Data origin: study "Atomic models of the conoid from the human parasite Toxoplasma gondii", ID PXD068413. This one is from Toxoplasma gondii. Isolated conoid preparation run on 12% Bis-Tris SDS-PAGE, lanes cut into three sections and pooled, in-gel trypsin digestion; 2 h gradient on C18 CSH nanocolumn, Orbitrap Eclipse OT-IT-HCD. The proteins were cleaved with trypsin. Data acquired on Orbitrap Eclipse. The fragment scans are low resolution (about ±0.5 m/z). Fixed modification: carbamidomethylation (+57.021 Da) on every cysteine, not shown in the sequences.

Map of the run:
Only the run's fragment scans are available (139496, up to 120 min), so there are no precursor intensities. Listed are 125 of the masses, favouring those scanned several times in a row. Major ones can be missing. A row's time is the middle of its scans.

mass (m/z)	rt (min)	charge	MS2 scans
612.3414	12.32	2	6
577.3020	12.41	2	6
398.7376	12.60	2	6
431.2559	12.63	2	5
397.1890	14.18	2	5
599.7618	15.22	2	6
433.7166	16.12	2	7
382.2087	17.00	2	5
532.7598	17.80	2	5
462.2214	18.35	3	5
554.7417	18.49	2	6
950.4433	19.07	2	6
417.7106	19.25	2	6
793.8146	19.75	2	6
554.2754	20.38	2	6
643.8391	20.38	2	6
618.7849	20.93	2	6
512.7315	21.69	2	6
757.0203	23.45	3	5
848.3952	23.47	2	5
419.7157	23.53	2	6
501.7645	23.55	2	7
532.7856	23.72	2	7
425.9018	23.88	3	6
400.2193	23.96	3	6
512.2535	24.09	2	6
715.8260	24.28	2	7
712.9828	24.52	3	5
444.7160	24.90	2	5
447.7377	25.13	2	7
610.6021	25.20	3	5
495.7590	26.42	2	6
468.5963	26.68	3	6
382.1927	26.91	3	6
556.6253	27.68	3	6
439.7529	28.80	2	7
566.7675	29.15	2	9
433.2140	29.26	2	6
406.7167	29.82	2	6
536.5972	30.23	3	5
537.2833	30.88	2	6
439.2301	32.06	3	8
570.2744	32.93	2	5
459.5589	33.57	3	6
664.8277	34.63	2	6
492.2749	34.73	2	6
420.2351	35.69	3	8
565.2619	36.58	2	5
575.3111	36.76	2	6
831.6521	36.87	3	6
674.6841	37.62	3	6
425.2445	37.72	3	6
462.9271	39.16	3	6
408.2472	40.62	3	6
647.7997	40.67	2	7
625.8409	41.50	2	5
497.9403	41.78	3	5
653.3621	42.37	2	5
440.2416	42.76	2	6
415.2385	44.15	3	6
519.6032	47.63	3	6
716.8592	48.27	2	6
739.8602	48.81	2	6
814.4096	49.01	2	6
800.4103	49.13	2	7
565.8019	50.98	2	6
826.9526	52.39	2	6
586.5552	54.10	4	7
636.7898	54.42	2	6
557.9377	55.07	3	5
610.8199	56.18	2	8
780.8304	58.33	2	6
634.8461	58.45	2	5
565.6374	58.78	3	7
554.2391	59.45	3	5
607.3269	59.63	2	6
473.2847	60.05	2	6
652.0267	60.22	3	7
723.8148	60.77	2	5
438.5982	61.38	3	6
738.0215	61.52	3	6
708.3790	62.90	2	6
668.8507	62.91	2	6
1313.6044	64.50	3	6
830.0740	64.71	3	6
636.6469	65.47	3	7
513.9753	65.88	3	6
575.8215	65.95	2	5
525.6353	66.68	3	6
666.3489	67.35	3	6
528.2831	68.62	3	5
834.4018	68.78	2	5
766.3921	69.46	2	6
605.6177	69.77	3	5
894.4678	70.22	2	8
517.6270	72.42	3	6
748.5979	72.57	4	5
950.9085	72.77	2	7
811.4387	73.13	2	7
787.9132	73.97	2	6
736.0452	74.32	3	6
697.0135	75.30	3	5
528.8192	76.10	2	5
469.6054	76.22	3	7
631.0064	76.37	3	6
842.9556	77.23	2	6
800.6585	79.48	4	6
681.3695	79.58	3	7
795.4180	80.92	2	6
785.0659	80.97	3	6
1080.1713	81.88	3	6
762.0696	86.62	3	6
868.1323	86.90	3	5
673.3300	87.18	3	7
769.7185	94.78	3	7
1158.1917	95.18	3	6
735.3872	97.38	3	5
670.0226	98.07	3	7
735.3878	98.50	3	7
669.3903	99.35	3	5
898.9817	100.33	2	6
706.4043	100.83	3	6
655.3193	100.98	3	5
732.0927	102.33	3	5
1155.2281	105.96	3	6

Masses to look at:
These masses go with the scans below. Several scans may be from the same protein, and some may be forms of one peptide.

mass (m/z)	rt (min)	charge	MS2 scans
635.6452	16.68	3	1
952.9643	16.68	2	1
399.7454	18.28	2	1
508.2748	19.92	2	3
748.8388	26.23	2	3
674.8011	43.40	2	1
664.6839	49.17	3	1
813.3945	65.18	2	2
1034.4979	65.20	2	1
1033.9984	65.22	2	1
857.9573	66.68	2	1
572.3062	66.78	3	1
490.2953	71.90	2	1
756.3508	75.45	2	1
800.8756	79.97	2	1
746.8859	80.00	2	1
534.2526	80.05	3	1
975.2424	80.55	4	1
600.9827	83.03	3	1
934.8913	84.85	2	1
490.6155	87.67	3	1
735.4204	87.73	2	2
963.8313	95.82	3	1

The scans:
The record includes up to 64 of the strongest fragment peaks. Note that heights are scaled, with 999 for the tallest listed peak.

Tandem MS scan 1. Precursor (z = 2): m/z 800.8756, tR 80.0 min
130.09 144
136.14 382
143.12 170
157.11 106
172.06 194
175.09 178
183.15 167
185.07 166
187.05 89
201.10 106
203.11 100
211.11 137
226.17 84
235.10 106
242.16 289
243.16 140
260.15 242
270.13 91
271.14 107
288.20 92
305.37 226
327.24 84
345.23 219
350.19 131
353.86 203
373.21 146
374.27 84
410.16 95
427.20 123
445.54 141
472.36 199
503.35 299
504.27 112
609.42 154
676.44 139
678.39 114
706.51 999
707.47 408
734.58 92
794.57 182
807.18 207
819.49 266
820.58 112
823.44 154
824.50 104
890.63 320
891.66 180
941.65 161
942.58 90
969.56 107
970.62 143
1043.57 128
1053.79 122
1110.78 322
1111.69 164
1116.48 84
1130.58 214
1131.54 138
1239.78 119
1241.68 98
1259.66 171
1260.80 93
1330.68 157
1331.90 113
Peak labels: y1 175.09, y6 676.44, y7 823.44, y8 970.62, y9 1130.58, y10 1259.66, y11 1330.68, b2 172.06, b3 271.14, y1-H2O 157.11, y10-H2O 1241.68, y12-H2O 2+ 706.51, y7 isotope 824.50, y9 isotope 1131.54, y10 isotope 1260.80
Possible identities:
1) GNVAECFFTLTGER, probability 99%

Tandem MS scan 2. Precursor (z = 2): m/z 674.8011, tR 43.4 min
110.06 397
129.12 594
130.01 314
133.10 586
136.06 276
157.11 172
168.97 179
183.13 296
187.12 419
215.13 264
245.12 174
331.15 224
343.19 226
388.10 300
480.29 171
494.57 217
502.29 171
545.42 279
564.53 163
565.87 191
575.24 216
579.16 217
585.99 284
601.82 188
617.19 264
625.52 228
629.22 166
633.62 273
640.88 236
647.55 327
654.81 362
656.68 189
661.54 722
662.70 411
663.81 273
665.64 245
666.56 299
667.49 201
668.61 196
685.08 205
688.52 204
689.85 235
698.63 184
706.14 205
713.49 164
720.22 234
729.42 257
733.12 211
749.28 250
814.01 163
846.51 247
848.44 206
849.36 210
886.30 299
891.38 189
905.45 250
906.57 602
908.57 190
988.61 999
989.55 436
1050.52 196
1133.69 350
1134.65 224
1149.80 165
Peak labels: y8 891.38, y9 988.61, y1-H2O 157.11, y6-H2O 729.42, b2-H2O 183.13, b3-H2O 343.19, y4 or b5 545.42, y9 isotope 989.55
Possible identities:
1) EACPSGSDWLAR, probability 90%

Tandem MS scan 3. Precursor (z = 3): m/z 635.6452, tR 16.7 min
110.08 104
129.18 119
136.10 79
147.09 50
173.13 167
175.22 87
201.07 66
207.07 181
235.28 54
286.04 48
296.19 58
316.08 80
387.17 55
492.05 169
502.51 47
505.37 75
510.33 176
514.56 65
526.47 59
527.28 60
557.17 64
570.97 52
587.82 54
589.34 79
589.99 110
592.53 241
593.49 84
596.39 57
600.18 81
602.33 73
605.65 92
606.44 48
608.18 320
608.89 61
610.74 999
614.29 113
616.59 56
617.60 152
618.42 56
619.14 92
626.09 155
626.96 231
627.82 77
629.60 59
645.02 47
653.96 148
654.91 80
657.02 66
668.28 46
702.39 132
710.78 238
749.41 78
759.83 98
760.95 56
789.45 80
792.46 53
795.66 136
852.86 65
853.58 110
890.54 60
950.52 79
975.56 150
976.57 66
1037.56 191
Peak labels: y1 147.09, y5 492.05, y13 2+ 653.96, y14 2+ 710.78, y15 2+ 759.83, y16 2+ 795.66, y17 2+ 852.86, b2 201.07, b3 316.08, y1-H2O 129.18, y7-NH3 749.41, a2 173.13, immonium H 110.08
Possible identities:
1) SLDAVLGTSAHSHHSGNSK, probability 99%

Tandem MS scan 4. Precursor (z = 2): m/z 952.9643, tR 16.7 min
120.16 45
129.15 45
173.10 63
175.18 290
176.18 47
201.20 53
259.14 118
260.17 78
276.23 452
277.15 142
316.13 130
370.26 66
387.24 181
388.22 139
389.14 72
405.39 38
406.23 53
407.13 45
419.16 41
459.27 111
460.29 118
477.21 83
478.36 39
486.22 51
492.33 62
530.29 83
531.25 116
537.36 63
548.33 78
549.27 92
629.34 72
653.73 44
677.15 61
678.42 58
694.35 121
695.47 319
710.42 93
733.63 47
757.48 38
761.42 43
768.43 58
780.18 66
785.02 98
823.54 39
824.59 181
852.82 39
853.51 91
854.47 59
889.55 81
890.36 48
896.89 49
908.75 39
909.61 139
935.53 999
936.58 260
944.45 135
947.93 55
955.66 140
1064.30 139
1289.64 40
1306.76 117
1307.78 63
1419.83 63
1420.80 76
The same neutral mass as scan 3, in a different charge state and at about the same time. Shared peaks include scan 3's b2, b3, y5 and y14 2+.
Peak labels: y4 405.39, y5 492.33, y6 629.34, y8 853.51, y10 2+ 531.25, y13 1306.76, y14 1419.83, y14 2+ 710.42, y18 2+ 909.61, b2 201.20, b3 316.13, b4 387.24, b5 486.22, b8 757.48, y1-H2O 129.15, y13-NH3 1289.64, a2 173.10, y8 isotope 854.47, y13 isotope 1307.78
Possible identities:
1) SLDAVLGTSAHSHHSGNSK, probability 99%

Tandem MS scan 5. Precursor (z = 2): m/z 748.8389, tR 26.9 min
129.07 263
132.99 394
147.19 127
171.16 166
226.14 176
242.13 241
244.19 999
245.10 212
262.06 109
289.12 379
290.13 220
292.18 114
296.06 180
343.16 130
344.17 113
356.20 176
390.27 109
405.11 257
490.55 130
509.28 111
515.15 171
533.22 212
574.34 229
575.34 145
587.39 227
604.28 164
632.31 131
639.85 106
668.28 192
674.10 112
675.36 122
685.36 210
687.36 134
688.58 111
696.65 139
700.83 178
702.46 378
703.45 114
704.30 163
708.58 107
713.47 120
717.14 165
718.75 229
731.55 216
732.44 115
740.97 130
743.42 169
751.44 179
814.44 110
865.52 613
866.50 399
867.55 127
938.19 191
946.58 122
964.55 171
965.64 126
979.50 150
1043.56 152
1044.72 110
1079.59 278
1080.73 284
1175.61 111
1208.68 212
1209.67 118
Peak labels: y1 147.19, y2 244.19, y6 574.34, y7 702.46, y8 865.52, y9 964.55, y10 1079.59, y11 1208.68, y13 2+ 713.47, b2 129.07, b3 289.12, b5 533.22, b6 632.31, y2-H2O 226.14, y9-H2O 946.58, b5-H2O 515.15, a4 390.27, a6 604.28, y7 isotope 703.45, y8 isotope 866.50, y9 isotope 965.64, y11 isotope 1209.67
Possible identities:
1) AGCEDVYQGSSVPK, probability 99%

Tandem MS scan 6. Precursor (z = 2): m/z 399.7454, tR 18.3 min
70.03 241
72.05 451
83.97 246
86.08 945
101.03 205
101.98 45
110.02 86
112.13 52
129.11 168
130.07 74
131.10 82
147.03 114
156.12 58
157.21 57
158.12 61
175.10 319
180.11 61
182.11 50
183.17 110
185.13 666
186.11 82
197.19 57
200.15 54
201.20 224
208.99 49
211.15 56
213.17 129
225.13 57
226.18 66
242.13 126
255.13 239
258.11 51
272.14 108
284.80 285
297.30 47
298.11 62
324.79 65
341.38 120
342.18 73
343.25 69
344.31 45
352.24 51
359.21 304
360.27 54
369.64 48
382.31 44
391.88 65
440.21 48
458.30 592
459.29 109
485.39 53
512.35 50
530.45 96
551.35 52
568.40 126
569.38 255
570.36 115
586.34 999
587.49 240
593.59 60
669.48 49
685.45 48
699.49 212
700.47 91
Peak labels: y1 175.10, y2 272.14, y3 359.21, y4 458.30, y5 586.34, y6 699.49, b2 213.17, y1-NH3 158.12, y2-NH3 255.13, y5-H2O 2+ 284.80, a2 185.13, immonium P 70.03, immonium L/I 86.08, y3 isotope 360.27, y4 isotope 459.29, y5 isotope 587.49, y6 isotope 700.47
Possible identities:
1) VLQVSPR, probability 99%

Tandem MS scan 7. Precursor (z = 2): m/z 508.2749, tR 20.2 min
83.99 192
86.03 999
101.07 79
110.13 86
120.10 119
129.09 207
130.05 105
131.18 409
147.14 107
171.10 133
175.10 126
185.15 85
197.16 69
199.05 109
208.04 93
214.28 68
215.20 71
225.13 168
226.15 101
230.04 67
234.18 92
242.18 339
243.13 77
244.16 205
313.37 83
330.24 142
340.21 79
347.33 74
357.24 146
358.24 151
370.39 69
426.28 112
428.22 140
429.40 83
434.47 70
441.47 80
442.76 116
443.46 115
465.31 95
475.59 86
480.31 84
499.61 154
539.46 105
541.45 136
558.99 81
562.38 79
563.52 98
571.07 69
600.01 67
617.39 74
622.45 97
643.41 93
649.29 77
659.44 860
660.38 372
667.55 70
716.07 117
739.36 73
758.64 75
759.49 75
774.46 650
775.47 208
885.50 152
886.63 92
Peak labels: y1 147.14, y2 234.18, y3 347.33, y5 562.38, y6 659.44, y7 774.46, b2 242.18, b3 357.24, b5 541.45, y1-H2O 129.09, y8-NH3 885.50, b2-NH3 225.13, b3-NH3 340.21, a2 214.28, a4 426.28, y3-NH3 or y6 2+ 330.24, precursor-H2O 2+ 499.61, y6 isotope 660.38, y7 isotope 775.47, y8-NH3 isotope 886.63
Possible identities:
1) LQDPSQLSK, probability 99%

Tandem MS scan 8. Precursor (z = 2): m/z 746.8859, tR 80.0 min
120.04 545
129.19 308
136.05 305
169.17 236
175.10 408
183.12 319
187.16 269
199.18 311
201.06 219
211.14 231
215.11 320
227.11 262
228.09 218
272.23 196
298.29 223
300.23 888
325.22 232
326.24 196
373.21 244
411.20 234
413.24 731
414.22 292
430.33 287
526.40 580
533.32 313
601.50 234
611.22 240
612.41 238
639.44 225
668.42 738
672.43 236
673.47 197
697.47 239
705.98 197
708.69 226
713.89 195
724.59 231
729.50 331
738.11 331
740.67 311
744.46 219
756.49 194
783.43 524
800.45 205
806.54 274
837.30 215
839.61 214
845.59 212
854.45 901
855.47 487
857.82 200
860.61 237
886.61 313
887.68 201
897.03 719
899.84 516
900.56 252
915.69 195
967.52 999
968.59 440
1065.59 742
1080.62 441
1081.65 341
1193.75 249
Peak labels: y1 175.10, y5 611.22, y6 668.42, y7 783.43, y8 854.45, y9 967.52, y10 1080.62, y11 1193.75, b2 187.16, b3 300.23, b4 413.24, b5 526.40, b6 639.44, b2-H2O 169.17, a3 or y2-H2O 272.23, precursor-H2O 2+ 738.11, immonium Y 136.05, y8 isotope 855.47, y9 isotope 968.59, y10 isotope 1081.65
Possible identities:
1) DAILLIADGAYSDR, probability 99%

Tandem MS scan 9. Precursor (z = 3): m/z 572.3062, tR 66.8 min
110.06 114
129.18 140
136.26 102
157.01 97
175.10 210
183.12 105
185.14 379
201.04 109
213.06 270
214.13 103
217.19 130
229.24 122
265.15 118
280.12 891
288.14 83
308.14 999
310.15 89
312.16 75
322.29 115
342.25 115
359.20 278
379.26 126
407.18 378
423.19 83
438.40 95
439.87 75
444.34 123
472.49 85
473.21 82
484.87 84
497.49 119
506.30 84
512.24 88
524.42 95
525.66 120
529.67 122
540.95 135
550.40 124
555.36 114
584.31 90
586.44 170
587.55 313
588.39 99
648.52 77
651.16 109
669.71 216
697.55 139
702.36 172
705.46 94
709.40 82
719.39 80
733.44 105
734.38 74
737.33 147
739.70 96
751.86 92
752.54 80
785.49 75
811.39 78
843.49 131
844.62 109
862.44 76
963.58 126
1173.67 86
Peak labels: y1 175.10, y3 359.20, y5 586.44, y6 733.44, y7 862.44, y8 963.58, y10 1173.67, y10 2+ 587.55, y12 2+ 702.36, y13 2+ 751.86, b2 213.06, b3 312.16, b7 752.54, y3-NH3 342.25, a2 185.14, y1-H2O or b3 2+ 157.01
Possible identities:
1) VLVETPLTEM(ox)NLPSR, probability 99%

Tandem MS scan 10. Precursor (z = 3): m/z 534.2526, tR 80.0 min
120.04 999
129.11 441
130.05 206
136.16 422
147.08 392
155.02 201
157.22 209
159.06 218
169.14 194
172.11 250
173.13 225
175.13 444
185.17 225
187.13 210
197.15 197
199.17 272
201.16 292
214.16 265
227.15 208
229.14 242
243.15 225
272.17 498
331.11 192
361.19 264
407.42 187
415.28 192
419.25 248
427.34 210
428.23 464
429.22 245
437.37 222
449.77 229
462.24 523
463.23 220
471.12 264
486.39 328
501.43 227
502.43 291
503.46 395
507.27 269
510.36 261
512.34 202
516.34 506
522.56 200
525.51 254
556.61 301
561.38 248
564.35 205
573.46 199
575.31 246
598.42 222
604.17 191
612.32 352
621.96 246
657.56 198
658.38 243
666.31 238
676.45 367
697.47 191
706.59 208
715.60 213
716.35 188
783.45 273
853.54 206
Same neutral mass as scan 1, in a different charge state and at about the same time. Recurring here: scan 1's b2, y1 and y6.
Peak labels: y1 175.13, y3 361.19, y4 462.24, y5 575.31, y6 676.45, y11 2+ 666.31, y12 2+ 715.60, b2 172.11, y6-H2O 658.38, b2-NH3 155.02, b10-H2O 2+ 561.38, a3 243.15, immonium F 120.04
Possible identities:
1) GNVAECFFTLTGER, probability 99%

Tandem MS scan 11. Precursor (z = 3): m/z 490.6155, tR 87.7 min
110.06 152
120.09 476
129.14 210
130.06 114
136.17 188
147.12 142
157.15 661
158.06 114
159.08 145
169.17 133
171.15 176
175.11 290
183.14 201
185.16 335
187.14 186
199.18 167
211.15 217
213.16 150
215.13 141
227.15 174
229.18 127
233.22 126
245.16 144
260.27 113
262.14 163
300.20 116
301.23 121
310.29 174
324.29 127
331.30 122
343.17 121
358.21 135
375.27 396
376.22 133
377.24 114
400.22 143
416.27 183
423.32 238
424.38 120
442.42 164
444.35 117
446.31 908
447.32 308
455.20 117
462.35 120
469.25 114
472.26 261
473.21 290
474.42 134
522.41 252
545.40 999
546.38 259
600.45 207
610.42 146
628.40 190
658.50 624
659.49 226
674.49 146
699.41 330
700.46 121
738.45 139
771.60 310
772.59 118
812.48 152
Peak labels: y1 175.11, y2 262.14, y3 375.27, y4 446.31, y5 545.40, y6 658.50, y7 771.60, b2 185.16, b3 300.20, b8 699.41, b9 812.48, y2-NH3 245.16, y3-NH3 358.21, a5 400.22, a2 or y1-H2O 157.15, y3 isotope 376.22, y4 isotope 447.32, y5 isotope 546.38, y6 isotope 659.49, b8 isotope 700.46, y7 isotope 772.59
Possible identities:
1) AIDAGGDVLLVALSR, probability 99%

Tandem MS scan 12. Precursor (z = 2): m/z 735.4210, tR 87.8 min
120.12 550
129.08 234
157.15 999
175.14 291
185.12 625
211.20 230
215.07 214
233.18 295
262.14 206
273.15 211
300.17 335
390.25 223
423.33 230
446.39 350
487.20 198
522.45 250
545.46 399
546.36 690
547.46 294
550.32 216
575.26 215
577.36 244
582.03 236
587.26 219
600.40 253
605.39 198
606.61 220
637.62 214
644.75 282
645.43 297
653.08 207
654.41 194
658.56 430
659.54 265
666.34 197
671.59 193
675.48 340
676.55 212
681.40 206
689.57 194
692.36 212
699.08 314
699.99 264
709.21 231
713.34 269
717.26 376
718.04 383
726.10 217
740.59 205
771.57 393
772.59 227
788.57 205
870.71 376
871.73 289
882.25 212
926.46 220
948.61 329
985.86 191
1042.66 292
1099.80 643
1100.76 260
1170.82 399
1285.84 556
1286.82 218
Same neutral mass as scan 11, at another charge and at about the same time. Shared peaks include scan 11's b2, b3, y1, y2, y4, y5, y6 and y7.
Peak labels: y1 175.14, y2 262.14, y4 446.39, y5 545.46, y6 658.56, y7 771.57, y8 870.71, y10 1042.66, y11 1099.80, y12 1170.82, y13 1285.84, b2 185.12, b3 300.17, b7 600.40, b8-H2O 681.40, a2 or y1-H2O 157.15, y7 isotope 772.59, y11 isotope 1100.76, y13 isotope 1286.82
Possible identities:
1) AIDAGGDVLLVALSR, probability 99%

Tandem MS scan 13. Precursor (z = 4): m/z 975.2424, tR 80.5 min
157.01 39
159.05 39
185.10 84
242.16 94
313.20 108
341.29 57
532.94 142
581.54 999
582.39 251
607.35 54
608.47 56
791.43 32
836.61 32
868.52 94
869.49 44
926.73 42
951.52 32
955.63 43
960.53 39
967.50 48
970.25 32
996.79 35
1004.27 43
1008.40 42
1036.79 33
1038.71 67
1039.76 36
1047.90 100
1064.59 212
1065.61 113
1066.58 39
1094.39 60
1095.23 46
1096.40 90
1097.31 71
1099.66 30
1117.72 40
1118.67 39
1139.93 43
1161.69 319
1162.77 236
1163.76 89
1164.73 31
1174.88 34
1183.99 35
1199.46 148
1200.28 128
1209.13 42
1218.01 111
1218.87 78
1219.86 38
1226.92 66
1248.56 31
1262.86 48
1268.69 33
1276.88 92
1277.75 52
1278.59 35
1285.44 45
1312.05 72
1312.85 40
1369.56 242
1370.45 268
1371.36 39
Peak labels: y5 607.35, y7 868.52, y8 967.50, y9 1064.59, y9 2+ 532.94, y10 1161.69, y10 2+ 581.54, b2 185.10, b3 242.16, b4 341.29, b20 2+ 1096.40, b21 2+ 1139.93, b25 2+ 1312.05, b26 2+ 1369.56, a4 313.20, y19-H2O 2+ or y19-NH3 2+ 1047.90, y7 isotope 869.49, y9 isotope 1065.61, y10 isotope 1162.77
Possible identities:
1) ALGVPLPYHSASRPLQVCPFSSSVADPPVCTPAYTR, probability 90%

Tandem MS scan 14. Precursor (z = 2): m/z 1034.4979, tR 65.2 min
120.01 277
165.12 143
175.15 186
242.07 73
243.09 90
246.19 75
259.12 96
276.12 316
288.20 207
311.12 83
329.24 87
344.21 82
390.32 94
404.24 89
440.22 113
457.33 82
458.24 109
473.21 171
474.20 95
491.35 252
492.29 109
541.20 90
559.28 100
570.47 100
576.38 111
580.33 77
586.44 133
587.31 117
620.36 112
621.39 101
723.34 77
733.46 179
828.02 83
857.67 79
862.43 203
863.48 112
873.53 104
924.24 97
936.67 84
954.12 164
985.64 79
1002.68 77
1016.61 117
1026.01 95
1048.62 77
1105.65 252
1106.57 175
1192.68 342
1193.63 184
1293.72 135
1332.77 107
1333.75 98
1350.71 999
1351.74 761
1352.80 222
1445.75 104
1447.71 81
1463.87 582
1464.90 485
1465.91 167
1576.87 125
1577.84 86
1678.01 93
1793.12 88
Peak labels: y1 175.15, y2 246.19, y4 404.24, y6 620.36, y8 862.43, y9 1048.62, y10 1105.65, y11 1192.68, y12 1293.72, y13 1350.71, y14 1463.87, y16 1678.01, b2 276.12, b3 390.32, b13 1447.71, y3-H2O 329.24, y13-H2O 1332.77, y14-H2O 1445.75, y14-H2O 2+ 723.34, b2-NH3 259.12, b5-H2O 586.44, b8-H2O 857.67, b10-NH3 1002.68, a5 576.38, b4 or y5 491.35, y15 or b14 1576.87, y8 isotope 863.48, y10 isotope 1106.57, y11 isotope 1193.63, y13-H2O isotope 1333.75, y13 isotope 1351.74, y14 isotope 1464.90
Possible identities:
1) FQNTLLGTSGWNQESGTAR isolated at M+1, probability 98%

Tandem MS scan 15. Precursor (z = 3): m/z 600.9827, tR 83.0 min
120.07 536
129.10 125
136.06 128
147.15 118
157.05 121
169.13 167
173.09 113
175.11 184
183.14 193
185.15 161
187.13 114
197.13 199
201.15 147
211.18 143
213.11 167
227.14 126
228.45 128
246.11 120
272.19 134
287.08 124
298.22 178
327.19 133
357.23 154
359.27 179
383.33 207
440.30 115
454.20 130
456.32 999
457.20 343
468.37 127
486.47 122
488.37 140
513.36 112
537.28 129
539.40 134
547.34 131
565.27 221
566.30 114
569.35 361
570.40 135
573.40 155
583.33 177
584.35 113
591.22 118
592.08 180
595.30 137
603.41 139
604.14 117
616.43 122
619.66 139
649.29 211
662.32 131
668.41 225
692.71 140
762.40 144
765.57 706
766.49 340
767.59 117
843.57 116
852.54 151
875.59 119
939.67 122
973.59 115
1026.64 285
Peak labels: y1 175.11, y2 272.19, y3 359.27, y4 456.32, y5 569.35, y6 668.41, y7 2+ 383.33, y8 852.54, y9 939.67, y10 1026.64, y13 2+ 692.71, b5 565.27, b6 662.32, b3-H2O 287.08, a5 537.28, y7 or b15 2+ 765.57, precursor-H2O 3+ 595.30, immonium F 120.07, y4 isotope 457.20
Possible identities:
1) GSCLFPLSSSPVIPSPR, probability 99%

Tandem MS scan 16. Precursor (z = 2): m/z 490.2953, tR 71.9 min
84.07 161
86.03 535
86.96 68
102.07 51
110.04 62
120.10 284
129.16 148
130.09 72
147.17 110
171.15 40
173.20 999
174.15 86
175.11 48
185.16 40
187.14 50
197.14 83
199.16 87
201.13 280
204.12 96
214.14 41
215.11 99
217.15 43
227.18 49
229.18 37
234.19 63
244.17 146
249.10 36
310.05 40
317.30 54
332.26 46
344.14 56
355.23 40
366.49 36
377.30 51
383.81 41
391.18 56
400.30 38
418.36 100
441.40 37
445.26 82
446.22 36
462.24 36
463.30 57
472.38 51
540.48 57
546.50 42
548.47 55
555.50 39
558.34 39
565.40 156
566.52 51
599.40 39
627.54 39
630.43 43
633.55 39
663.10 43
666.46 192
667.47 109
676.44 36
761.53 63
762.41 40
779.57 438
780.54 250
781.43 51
Peak labels: y1 147.17, y2 204.12, y3 317.30, y4 418.36, y5 565.40, y6 666.46, y7 779.57, b2 201.13, y1-H2O 129.16, y2-NH3 187.14, y4-H2O 400.30, y7-H2O 761.53, a2 173.20, immonium L/I 86.03, immonium F 120.10, y5 isotope 566.52, y6 isotope 667.47, y7 isotope 780.54
Possible identities:
1) SILTFTLGK, probability 99%

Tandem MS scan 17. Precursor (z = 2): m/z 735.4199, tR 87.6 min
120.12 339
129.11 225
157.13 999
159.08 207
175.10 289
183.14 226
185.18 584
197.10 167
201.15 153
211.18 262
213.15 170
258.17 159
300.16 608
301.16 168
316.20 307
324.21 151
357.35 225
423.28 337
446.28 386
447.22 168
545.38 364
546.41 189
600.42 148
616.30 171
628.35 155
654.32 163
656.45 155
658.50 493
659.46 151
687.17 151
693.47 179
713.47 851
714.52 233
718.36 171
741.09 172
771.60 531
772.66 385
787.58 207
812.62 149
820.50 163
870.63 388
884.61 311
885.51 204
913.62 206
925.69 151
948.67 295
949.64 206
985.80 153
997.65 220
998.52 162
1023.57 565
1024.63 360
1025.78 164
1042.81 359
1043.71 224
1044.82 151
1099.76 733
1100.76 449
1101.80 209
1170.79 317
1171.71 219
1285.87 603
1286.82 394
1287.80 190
The same neutral mass as scan 11, at another charge and at about the same time. Recurring here: scan 11's b2, b3, y1, y4, y5, y6 and y7.
Peak labels: y1 175.10, y4 446.28, y5 545.38, y6 658.50, y7 771.60, y8 870.63, y9 985.80, y10 1042.81, y11 1099.76, y12 1170.79, y13 1285.87, b2 185.18, b3 300.16, b7 600.42, b10 925.69, y3-H2O 357.35, a2 or y1-H2O 157.13, y6 isotope 659.46, y10 isotope 1043.71, y11 isotope 1100.76, y12 isotope 1171.71, y13 isotope 1286.82
Possible identities:
1) AIDAGGDVLLVALSR, probability 99%

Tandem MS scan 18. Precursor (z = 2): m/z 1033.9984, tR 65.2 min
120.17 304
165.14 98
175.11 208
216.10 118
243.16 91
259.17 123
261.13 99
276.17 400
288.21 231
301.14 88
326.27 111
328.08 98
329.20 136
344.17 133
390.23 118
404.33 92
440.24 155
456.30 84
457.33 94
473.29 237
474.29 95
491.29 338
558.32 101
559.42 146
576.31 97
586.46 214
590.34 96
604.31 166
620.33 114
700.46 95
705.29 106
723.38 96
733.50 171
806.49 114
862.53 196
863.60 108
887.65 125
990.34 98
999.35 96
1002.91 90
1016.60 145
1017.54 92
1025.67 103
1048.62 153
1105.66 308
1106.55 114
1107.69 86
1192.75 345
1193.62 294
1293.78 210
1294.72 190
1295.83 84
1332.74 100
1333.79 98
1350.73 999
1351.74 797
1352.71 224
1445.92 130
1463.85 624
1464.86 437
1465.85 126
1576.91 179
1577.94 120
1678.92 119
Peak labels: y1 175.11, y4 404.33, y6 620.33, y8 862.53, y9 1048.62, y10 1105.66, y11 1192.75, y12 1293.78, y13 1350.73, y14 1463.85, b2 276.17, b3 390.23, b5 604.31, y13-H2O 1332.74, b2-NH3 259.17, b5-H2O 586.46, b6-NH3 700.46, a5 576.31, b4-H2O or y5-H2O 473.29, y5 or b4 491.29, y15 or b14 1576.91, y8 isotope 863.60, y10 isotope 1106.55, y11 isotope 1193.62, y12 isotope 1294.72, y13-H2O isotope 1333.79, y13 isotope 1351.74, y14 isotope 1464.86
Possible identities:
1) FQNTLLGTSGWNQESGTAR, probability 99%

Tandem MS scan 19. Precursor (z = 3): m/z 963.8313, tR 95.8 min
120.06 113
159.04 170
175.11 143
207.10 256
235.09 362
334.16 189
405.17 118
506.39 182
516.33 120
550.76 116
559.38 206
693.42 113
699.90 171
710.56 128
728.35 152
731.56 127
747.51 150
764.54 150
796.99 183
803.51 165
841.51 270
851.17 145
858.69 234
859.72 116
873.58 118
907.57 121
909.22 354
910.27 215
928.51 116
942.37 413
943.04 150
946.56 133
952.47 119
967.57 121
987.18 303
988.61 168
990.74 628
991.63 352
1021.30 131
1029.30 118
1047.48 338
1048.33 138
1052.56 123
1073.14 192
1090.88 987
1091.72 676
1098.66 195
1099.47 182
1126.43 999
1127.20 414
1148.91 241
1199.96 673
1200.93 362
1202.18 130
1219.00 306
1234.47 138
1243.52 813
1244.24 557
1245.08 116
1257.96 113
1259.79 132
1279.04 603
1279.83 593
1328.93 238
Peak labels: y1 175.11, y14 2+ 764.54, y16 2+ 858.69, y17 2+ 909.22, y18 2+ 990.74, y19 2+ 1047.48, y20 2+ 1090.88, y21 2+ 1126.43, y22 2+ 1199.96, y24 2+ 1279.04, b2 235.09, b3 334.16, b4 405.17, a2 207.10, y23 2+ or b12-H2O 1243.52, immonium F 120.06
Possible identities:
1) SFVASFASLYTSTIRPSPAFVSPETAR, probability 90%

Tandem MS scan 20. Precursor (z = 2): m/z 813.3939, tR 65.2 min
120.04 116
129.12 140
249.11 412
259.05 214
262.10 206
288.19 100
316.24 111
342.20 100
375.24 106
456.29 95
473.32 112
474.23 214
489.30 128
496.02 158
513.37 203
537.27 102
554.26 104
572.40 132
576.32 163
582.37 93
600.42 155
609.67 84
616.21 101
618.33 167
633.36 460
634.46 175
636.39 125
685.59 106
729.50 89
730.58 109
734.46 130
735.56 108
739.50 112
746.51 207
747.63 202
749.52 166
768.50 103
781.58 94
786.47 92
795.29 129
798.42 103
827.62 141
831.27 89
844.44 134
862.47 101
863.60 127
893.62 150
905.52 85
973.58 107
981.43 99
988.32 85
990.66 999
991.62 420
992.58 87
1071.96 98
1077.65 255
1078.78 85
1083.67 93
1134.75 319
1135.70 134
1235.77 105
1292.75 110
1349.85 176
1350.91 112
Peak labels: y2 262.10, y3 375.24, y4 489.30, y5 576.32, y6 633.36, y7 746.51, y8 893.62, y9 990.66, y9 2+ 496.02, y10 1077.65, y11 1134.75, y12 1235.77, y13 1292.75, y14 1349.85, b7 636.39, y1-H2O 129.12, y7-NH3 729.50, y9-NH3 973.58, b2-H2O 259.05, b3-H2O 316.24, b5-H2O 474.23, b7-H2O 618.33, b9-H2O 862.47, a2 249.11, immonium F 120.04, y6 isotope 634.46, y9 isotope 991.62, y10 isotope 1078.78, y11 isotope 1135.70, y14 isotope 1350.91
Possible identities:
1) EFGGTGSPFLGSNIDK, probability 99%

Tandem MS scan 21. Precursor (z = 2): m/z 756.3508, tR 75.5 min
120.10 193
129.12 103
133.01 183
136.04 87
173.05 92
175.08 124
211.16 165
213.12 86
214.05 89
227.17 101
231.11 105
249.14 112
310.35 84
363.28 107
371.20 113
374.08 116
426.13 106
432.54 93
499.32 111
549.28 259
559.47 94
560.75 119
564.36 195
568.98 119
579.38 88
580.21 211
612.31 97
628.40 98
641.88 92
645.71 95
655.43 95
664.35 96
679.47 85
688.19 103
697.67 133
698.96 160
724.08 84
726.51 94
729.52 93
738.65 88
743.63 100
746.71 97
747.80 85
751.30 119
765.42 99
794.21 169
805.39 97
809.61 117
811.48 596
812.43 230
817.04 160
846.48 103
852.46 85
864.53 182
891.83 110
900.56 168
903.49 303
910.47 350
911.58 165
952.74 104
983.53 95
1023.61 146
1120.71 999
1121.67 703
Peak labels: y1 175.08, y3 363.28, y4 549.28, y5 664.35, y6 811.48, y7 910.47, y8 1023.61, y9 1120.71, b3-H2O 214.05, b4-H2O 374.08, immonium F 120.10, y6 isotope 812.43, y7 isotope 911.58, y9 isotope 1121.67
Possible identities:
1) GSSCPLVFDWSTR, probability 99%

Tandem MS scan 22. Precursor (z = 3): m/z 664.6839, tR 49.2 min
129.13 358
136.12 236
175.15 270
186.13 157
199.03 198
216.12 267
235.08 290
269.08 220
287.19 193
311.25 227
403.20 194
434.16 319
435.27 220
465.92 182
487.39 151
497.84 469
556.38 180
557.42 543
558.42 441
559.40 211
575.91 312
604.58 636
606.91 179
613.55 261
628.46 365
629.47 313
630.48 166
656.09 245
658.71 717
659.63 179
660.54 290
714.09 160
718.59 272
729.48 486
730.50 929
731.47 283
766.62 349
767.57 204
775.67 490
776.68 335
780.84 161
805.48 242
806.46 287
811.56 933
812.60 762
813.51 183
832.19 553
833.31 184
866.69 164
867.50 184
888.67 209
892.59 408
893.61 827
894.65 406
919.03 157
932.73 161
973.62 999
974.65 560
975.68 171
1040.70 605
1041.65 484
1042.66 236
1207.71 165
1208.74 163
Peak labels: y1 175.15, y8 805.48, y10 973.62, y10 2+ 487.39, y12 1207.71, y12 2+ 604.58, y15 2+ 775.67, y16 2+ 832.19, y17 2+ 888.67, b2 216.12, b5 556.38, b2-NH3 199.03, b3-H2O 311.25, b12-H2O 2+ 628.46, y8 2+ or y12 3+ 403.20, y14 2+ or y7 718.59, precursor-H2O 3+ 658.71, y10 isotope 974.65
Possible identities:
1) QSILNVEPHPASSALGQSR isolated at M+1, probability 99%

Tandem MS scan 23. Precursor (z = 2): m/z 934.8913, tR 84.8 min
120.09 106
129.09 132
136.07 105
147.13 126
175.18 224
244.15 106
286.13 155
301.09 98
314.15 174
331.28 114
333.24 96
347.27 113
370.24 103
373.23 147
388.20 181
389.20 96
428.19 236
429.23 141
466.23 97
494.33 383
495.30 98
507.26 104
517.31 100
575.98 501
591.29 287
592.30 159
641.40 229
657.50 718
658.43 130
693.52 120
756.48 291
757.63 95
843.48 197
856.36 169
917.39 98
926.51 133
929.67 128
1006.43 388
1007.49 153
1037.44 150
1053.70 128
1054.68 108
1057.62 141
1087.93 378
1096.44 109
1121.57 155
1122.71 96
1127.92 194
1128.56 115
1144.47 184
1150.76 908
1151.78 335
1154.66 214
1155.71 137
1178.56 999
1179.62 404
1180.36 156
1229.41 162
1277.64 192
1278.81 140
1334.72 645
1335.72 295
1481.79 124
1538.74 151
Peak labels: y3 347.27, y4 494.33, y5 641.40, y6 756.48, y7 843.48, y8 1006.43, y9 1121.57, y10 1178.56, y11 1277.64, y12 1334.72, y13 1481.79, y14 1538.74, b3 331.28, b4 388.20, b6 592.30, b3-NH3 314.15, b4-H2O 370.24, b5-H2O 517.31, b11-NH3 1096.44, a5 507.26, y1 or a2 175.18, immonium F 120.09, immonium Y 136.07, y4 isotope 495.30, y6 isotope 757.63, y8 isotope 1007.49, y9 isotope 1122.71, y10 isotope 1179.62, y11 isotope 1278.81, y12 isotope 1335.72
Possible identities:
1) SDQGFGVGDYSDFFGDR, probability 99%

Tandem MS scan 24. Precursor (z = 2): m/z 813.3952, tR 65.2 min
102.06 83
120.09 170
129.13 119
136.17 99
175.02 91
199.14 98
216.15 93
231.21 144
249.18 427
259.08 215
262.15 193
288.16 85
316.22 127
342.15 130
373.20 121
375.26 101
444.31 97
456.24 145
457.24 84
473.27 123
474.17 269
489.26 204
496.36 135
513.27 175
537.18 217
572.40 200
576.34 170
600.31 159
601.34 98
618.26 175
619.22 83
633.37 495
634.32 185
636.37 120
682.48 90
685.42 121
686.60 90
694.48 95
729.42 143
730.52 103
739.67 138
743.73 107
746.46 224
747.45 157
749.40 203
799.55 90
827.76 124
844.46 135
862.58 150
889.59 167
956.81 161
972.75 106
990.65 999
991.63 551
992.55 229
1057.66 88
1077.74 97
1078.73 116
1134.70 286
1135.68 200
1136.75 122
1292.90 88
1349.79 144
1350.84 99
The same precursor as scan 20 and at about the same time. The peaks in common include that scan's y4, y5, y6, y7, y9, y10, y11 and y14.
Peak labels: y2 262.15, y3 375.26, y4 489.26, y5 576.34, y6 633.37, y7 746.46, y9 990.65, y10 1077.74, y11 1134.70, y14 1349.79, b7 636.37, y1-H2O 129.13, y7-NH3 729.42, b2-H2O 259.08, b3-H2O 316.22, b4-H2O 373.20, b5-H2O 474.17, b7-H2O 618.26, a1 102.06, a2 249.18, immonium F 120.09, b7-H2O isotope 619.22, y6 isotope 634.32, y9 isotope 991.63, y11 isotope 1135.68, y14 isotope 1350.84
Possible identities:
1) EFGGTGSPFLGSNIDK, probability 99%

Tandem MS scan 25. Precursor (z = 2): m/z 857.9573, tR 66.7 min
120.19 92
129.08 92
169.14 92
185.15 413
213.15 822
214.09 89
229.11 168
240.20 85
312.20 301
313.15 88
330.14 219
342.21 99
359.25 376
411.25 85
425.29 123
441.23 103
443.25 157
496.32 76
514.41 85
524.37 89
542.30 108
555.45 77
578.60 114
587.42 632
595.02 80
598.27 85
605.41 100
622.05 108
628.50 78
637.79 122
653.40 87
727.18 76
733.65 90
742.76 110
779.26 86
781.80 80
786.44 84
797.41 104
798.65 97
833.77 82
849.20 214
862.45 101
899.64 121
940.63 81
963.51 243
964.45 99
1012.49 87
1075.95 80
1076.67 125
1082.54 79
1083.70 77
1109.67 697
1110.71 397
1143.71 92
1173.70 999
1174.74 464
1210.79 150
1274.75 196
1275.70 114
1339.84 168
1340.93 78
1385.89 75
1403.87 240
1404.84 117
The same neutral mass as scan 9, in a different charge state and at about the same time. Recurring here: that scan's b2, b3, y3, y7, y8, y10 and y10 2+.
Peak labels: y3 359.25, y7 862.45, y8 963.51, y9 1076.67, y10 1173.70, y10 2+ 587.42, y11 1274.75, y12 1403.87, b2 213.15, b3 312.20, b4 441.23, b5 542.30, y3-NH3 342.21, y12-H2O 1385.89, b5-H2O 524.37, b12-NH3 1339.84, a2 185.15, a5 514.41, precursor-H2O 2+ 849.20, y8 isotope 964.45, y10 isotope 1174.74, y11 isotope 1275.70, b12-NH3 isotope 1340.93, y12 isotope 1404.84
Possible identities:
1) VLVETPLTEM(ox)NLPSR, probability 99%

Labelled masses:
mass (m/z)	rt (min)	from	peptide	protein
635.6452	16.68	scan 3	SLDAVLGTSAHSHHSGNSK	Uncharacterized protein (S8GFU2)
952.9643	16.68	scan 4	SLDAVLGTSAHSHHSGNSK	Uncharacterized protein (S8GFU2)
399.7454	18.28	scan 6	VLQVSPR	Uncharacterized protein (S8GFU2)
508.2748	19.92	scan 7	LQDPSQLSK	Uncharacterized protein (S8GFU2)
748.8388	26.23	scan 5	AGCEDVYQGSSVPK	Uncharacterized protein (S8GFU2)
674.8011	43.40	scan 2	EACPSGSDWLAR	Uncharacterized protein (S8GFU2)
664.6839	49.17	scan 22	QSILNVEPHPASSALGQSR isolated at M+1	Uncharacterized protein (S8GFU2)
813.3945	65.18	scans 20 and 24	EFGGTGSPFLGSNIDK	Uncharacterized protein (S8GFU2)
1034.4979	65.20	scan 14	FQNTLLGTSGWNQESGTAR isolated at M+1	Uncharacterized protein (S8GFU2)
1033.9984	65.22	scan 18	FQNTLLGTSGWNQESGTAR	Uncharacterized protein (S8GFU2)
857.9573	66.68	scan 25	VLVETPLTEM(ox)NLPSR	Uncharacterized protein (S8GFU2)
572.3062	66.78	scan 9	VLVETPLTEM(ox)NLPSR	Uncharacterized protein (S8GFU2)
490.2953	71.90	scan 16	SILTFTLGK	Uncharacterized protein (S8GFU2)
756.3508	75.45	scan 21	GSSCPLVFDWSTR	Uncharacterized protein (S8GFU2)
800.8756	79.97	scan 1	GNVAECFFTLTGER	Uncharacterized protein (S8GFU2)
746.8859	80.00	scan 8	DAILLIADGAYSDR	Uncharacterized protein (S8GFU2)
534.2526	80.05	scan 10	GNVAECFFTLTGER	Uncharacterized protein (S8GFU2)
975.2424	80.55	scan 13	ALGVPLPYHSASRPLQVCPFSSSVADPPVCTPAYTR	Uncharacterized protein (S8GFU2)
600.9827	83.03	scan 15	GSCLFPLSSSPVIPSPR	Uncharacterized protein (S8GFU2)
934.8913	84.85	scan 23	SDQGFGVGDYSDFFGDR	Uncharacterized protein (S8GFU2)
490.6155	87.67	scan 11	AIDAGGDVLLVALSR	Uncharacterized protein (S8GFU2)
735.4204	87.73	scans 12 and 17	AIDAGGDVLLVALSR	Uncharacterized protein (S8GFU2)
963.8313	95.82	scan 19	SFVASFASLYTSTIRPSPAFVSPETAR	Uncharacterized protein (S8GFU2)

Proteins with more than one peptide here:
- Scans 1, 2, 3, 4, 5, 6, 7, 8, 9, 10, 11, 12, 13, 14, 15, 16, 17, 18, 19, 20, 21, 22, 23, 24 and 25: 18 peptides of Uncharacterized protein (TGME49_240510, S8GFU2). These scans cover residues 60-95, 129-155, 213-226, 229-243, 292-310, 324-337, 421-427, 571-583, 592-620, 683-691, 824-840, 914-929, 940-948, 987-998, 1098-1114, 1122-1140 and 1142-1160 of its 1239 residues.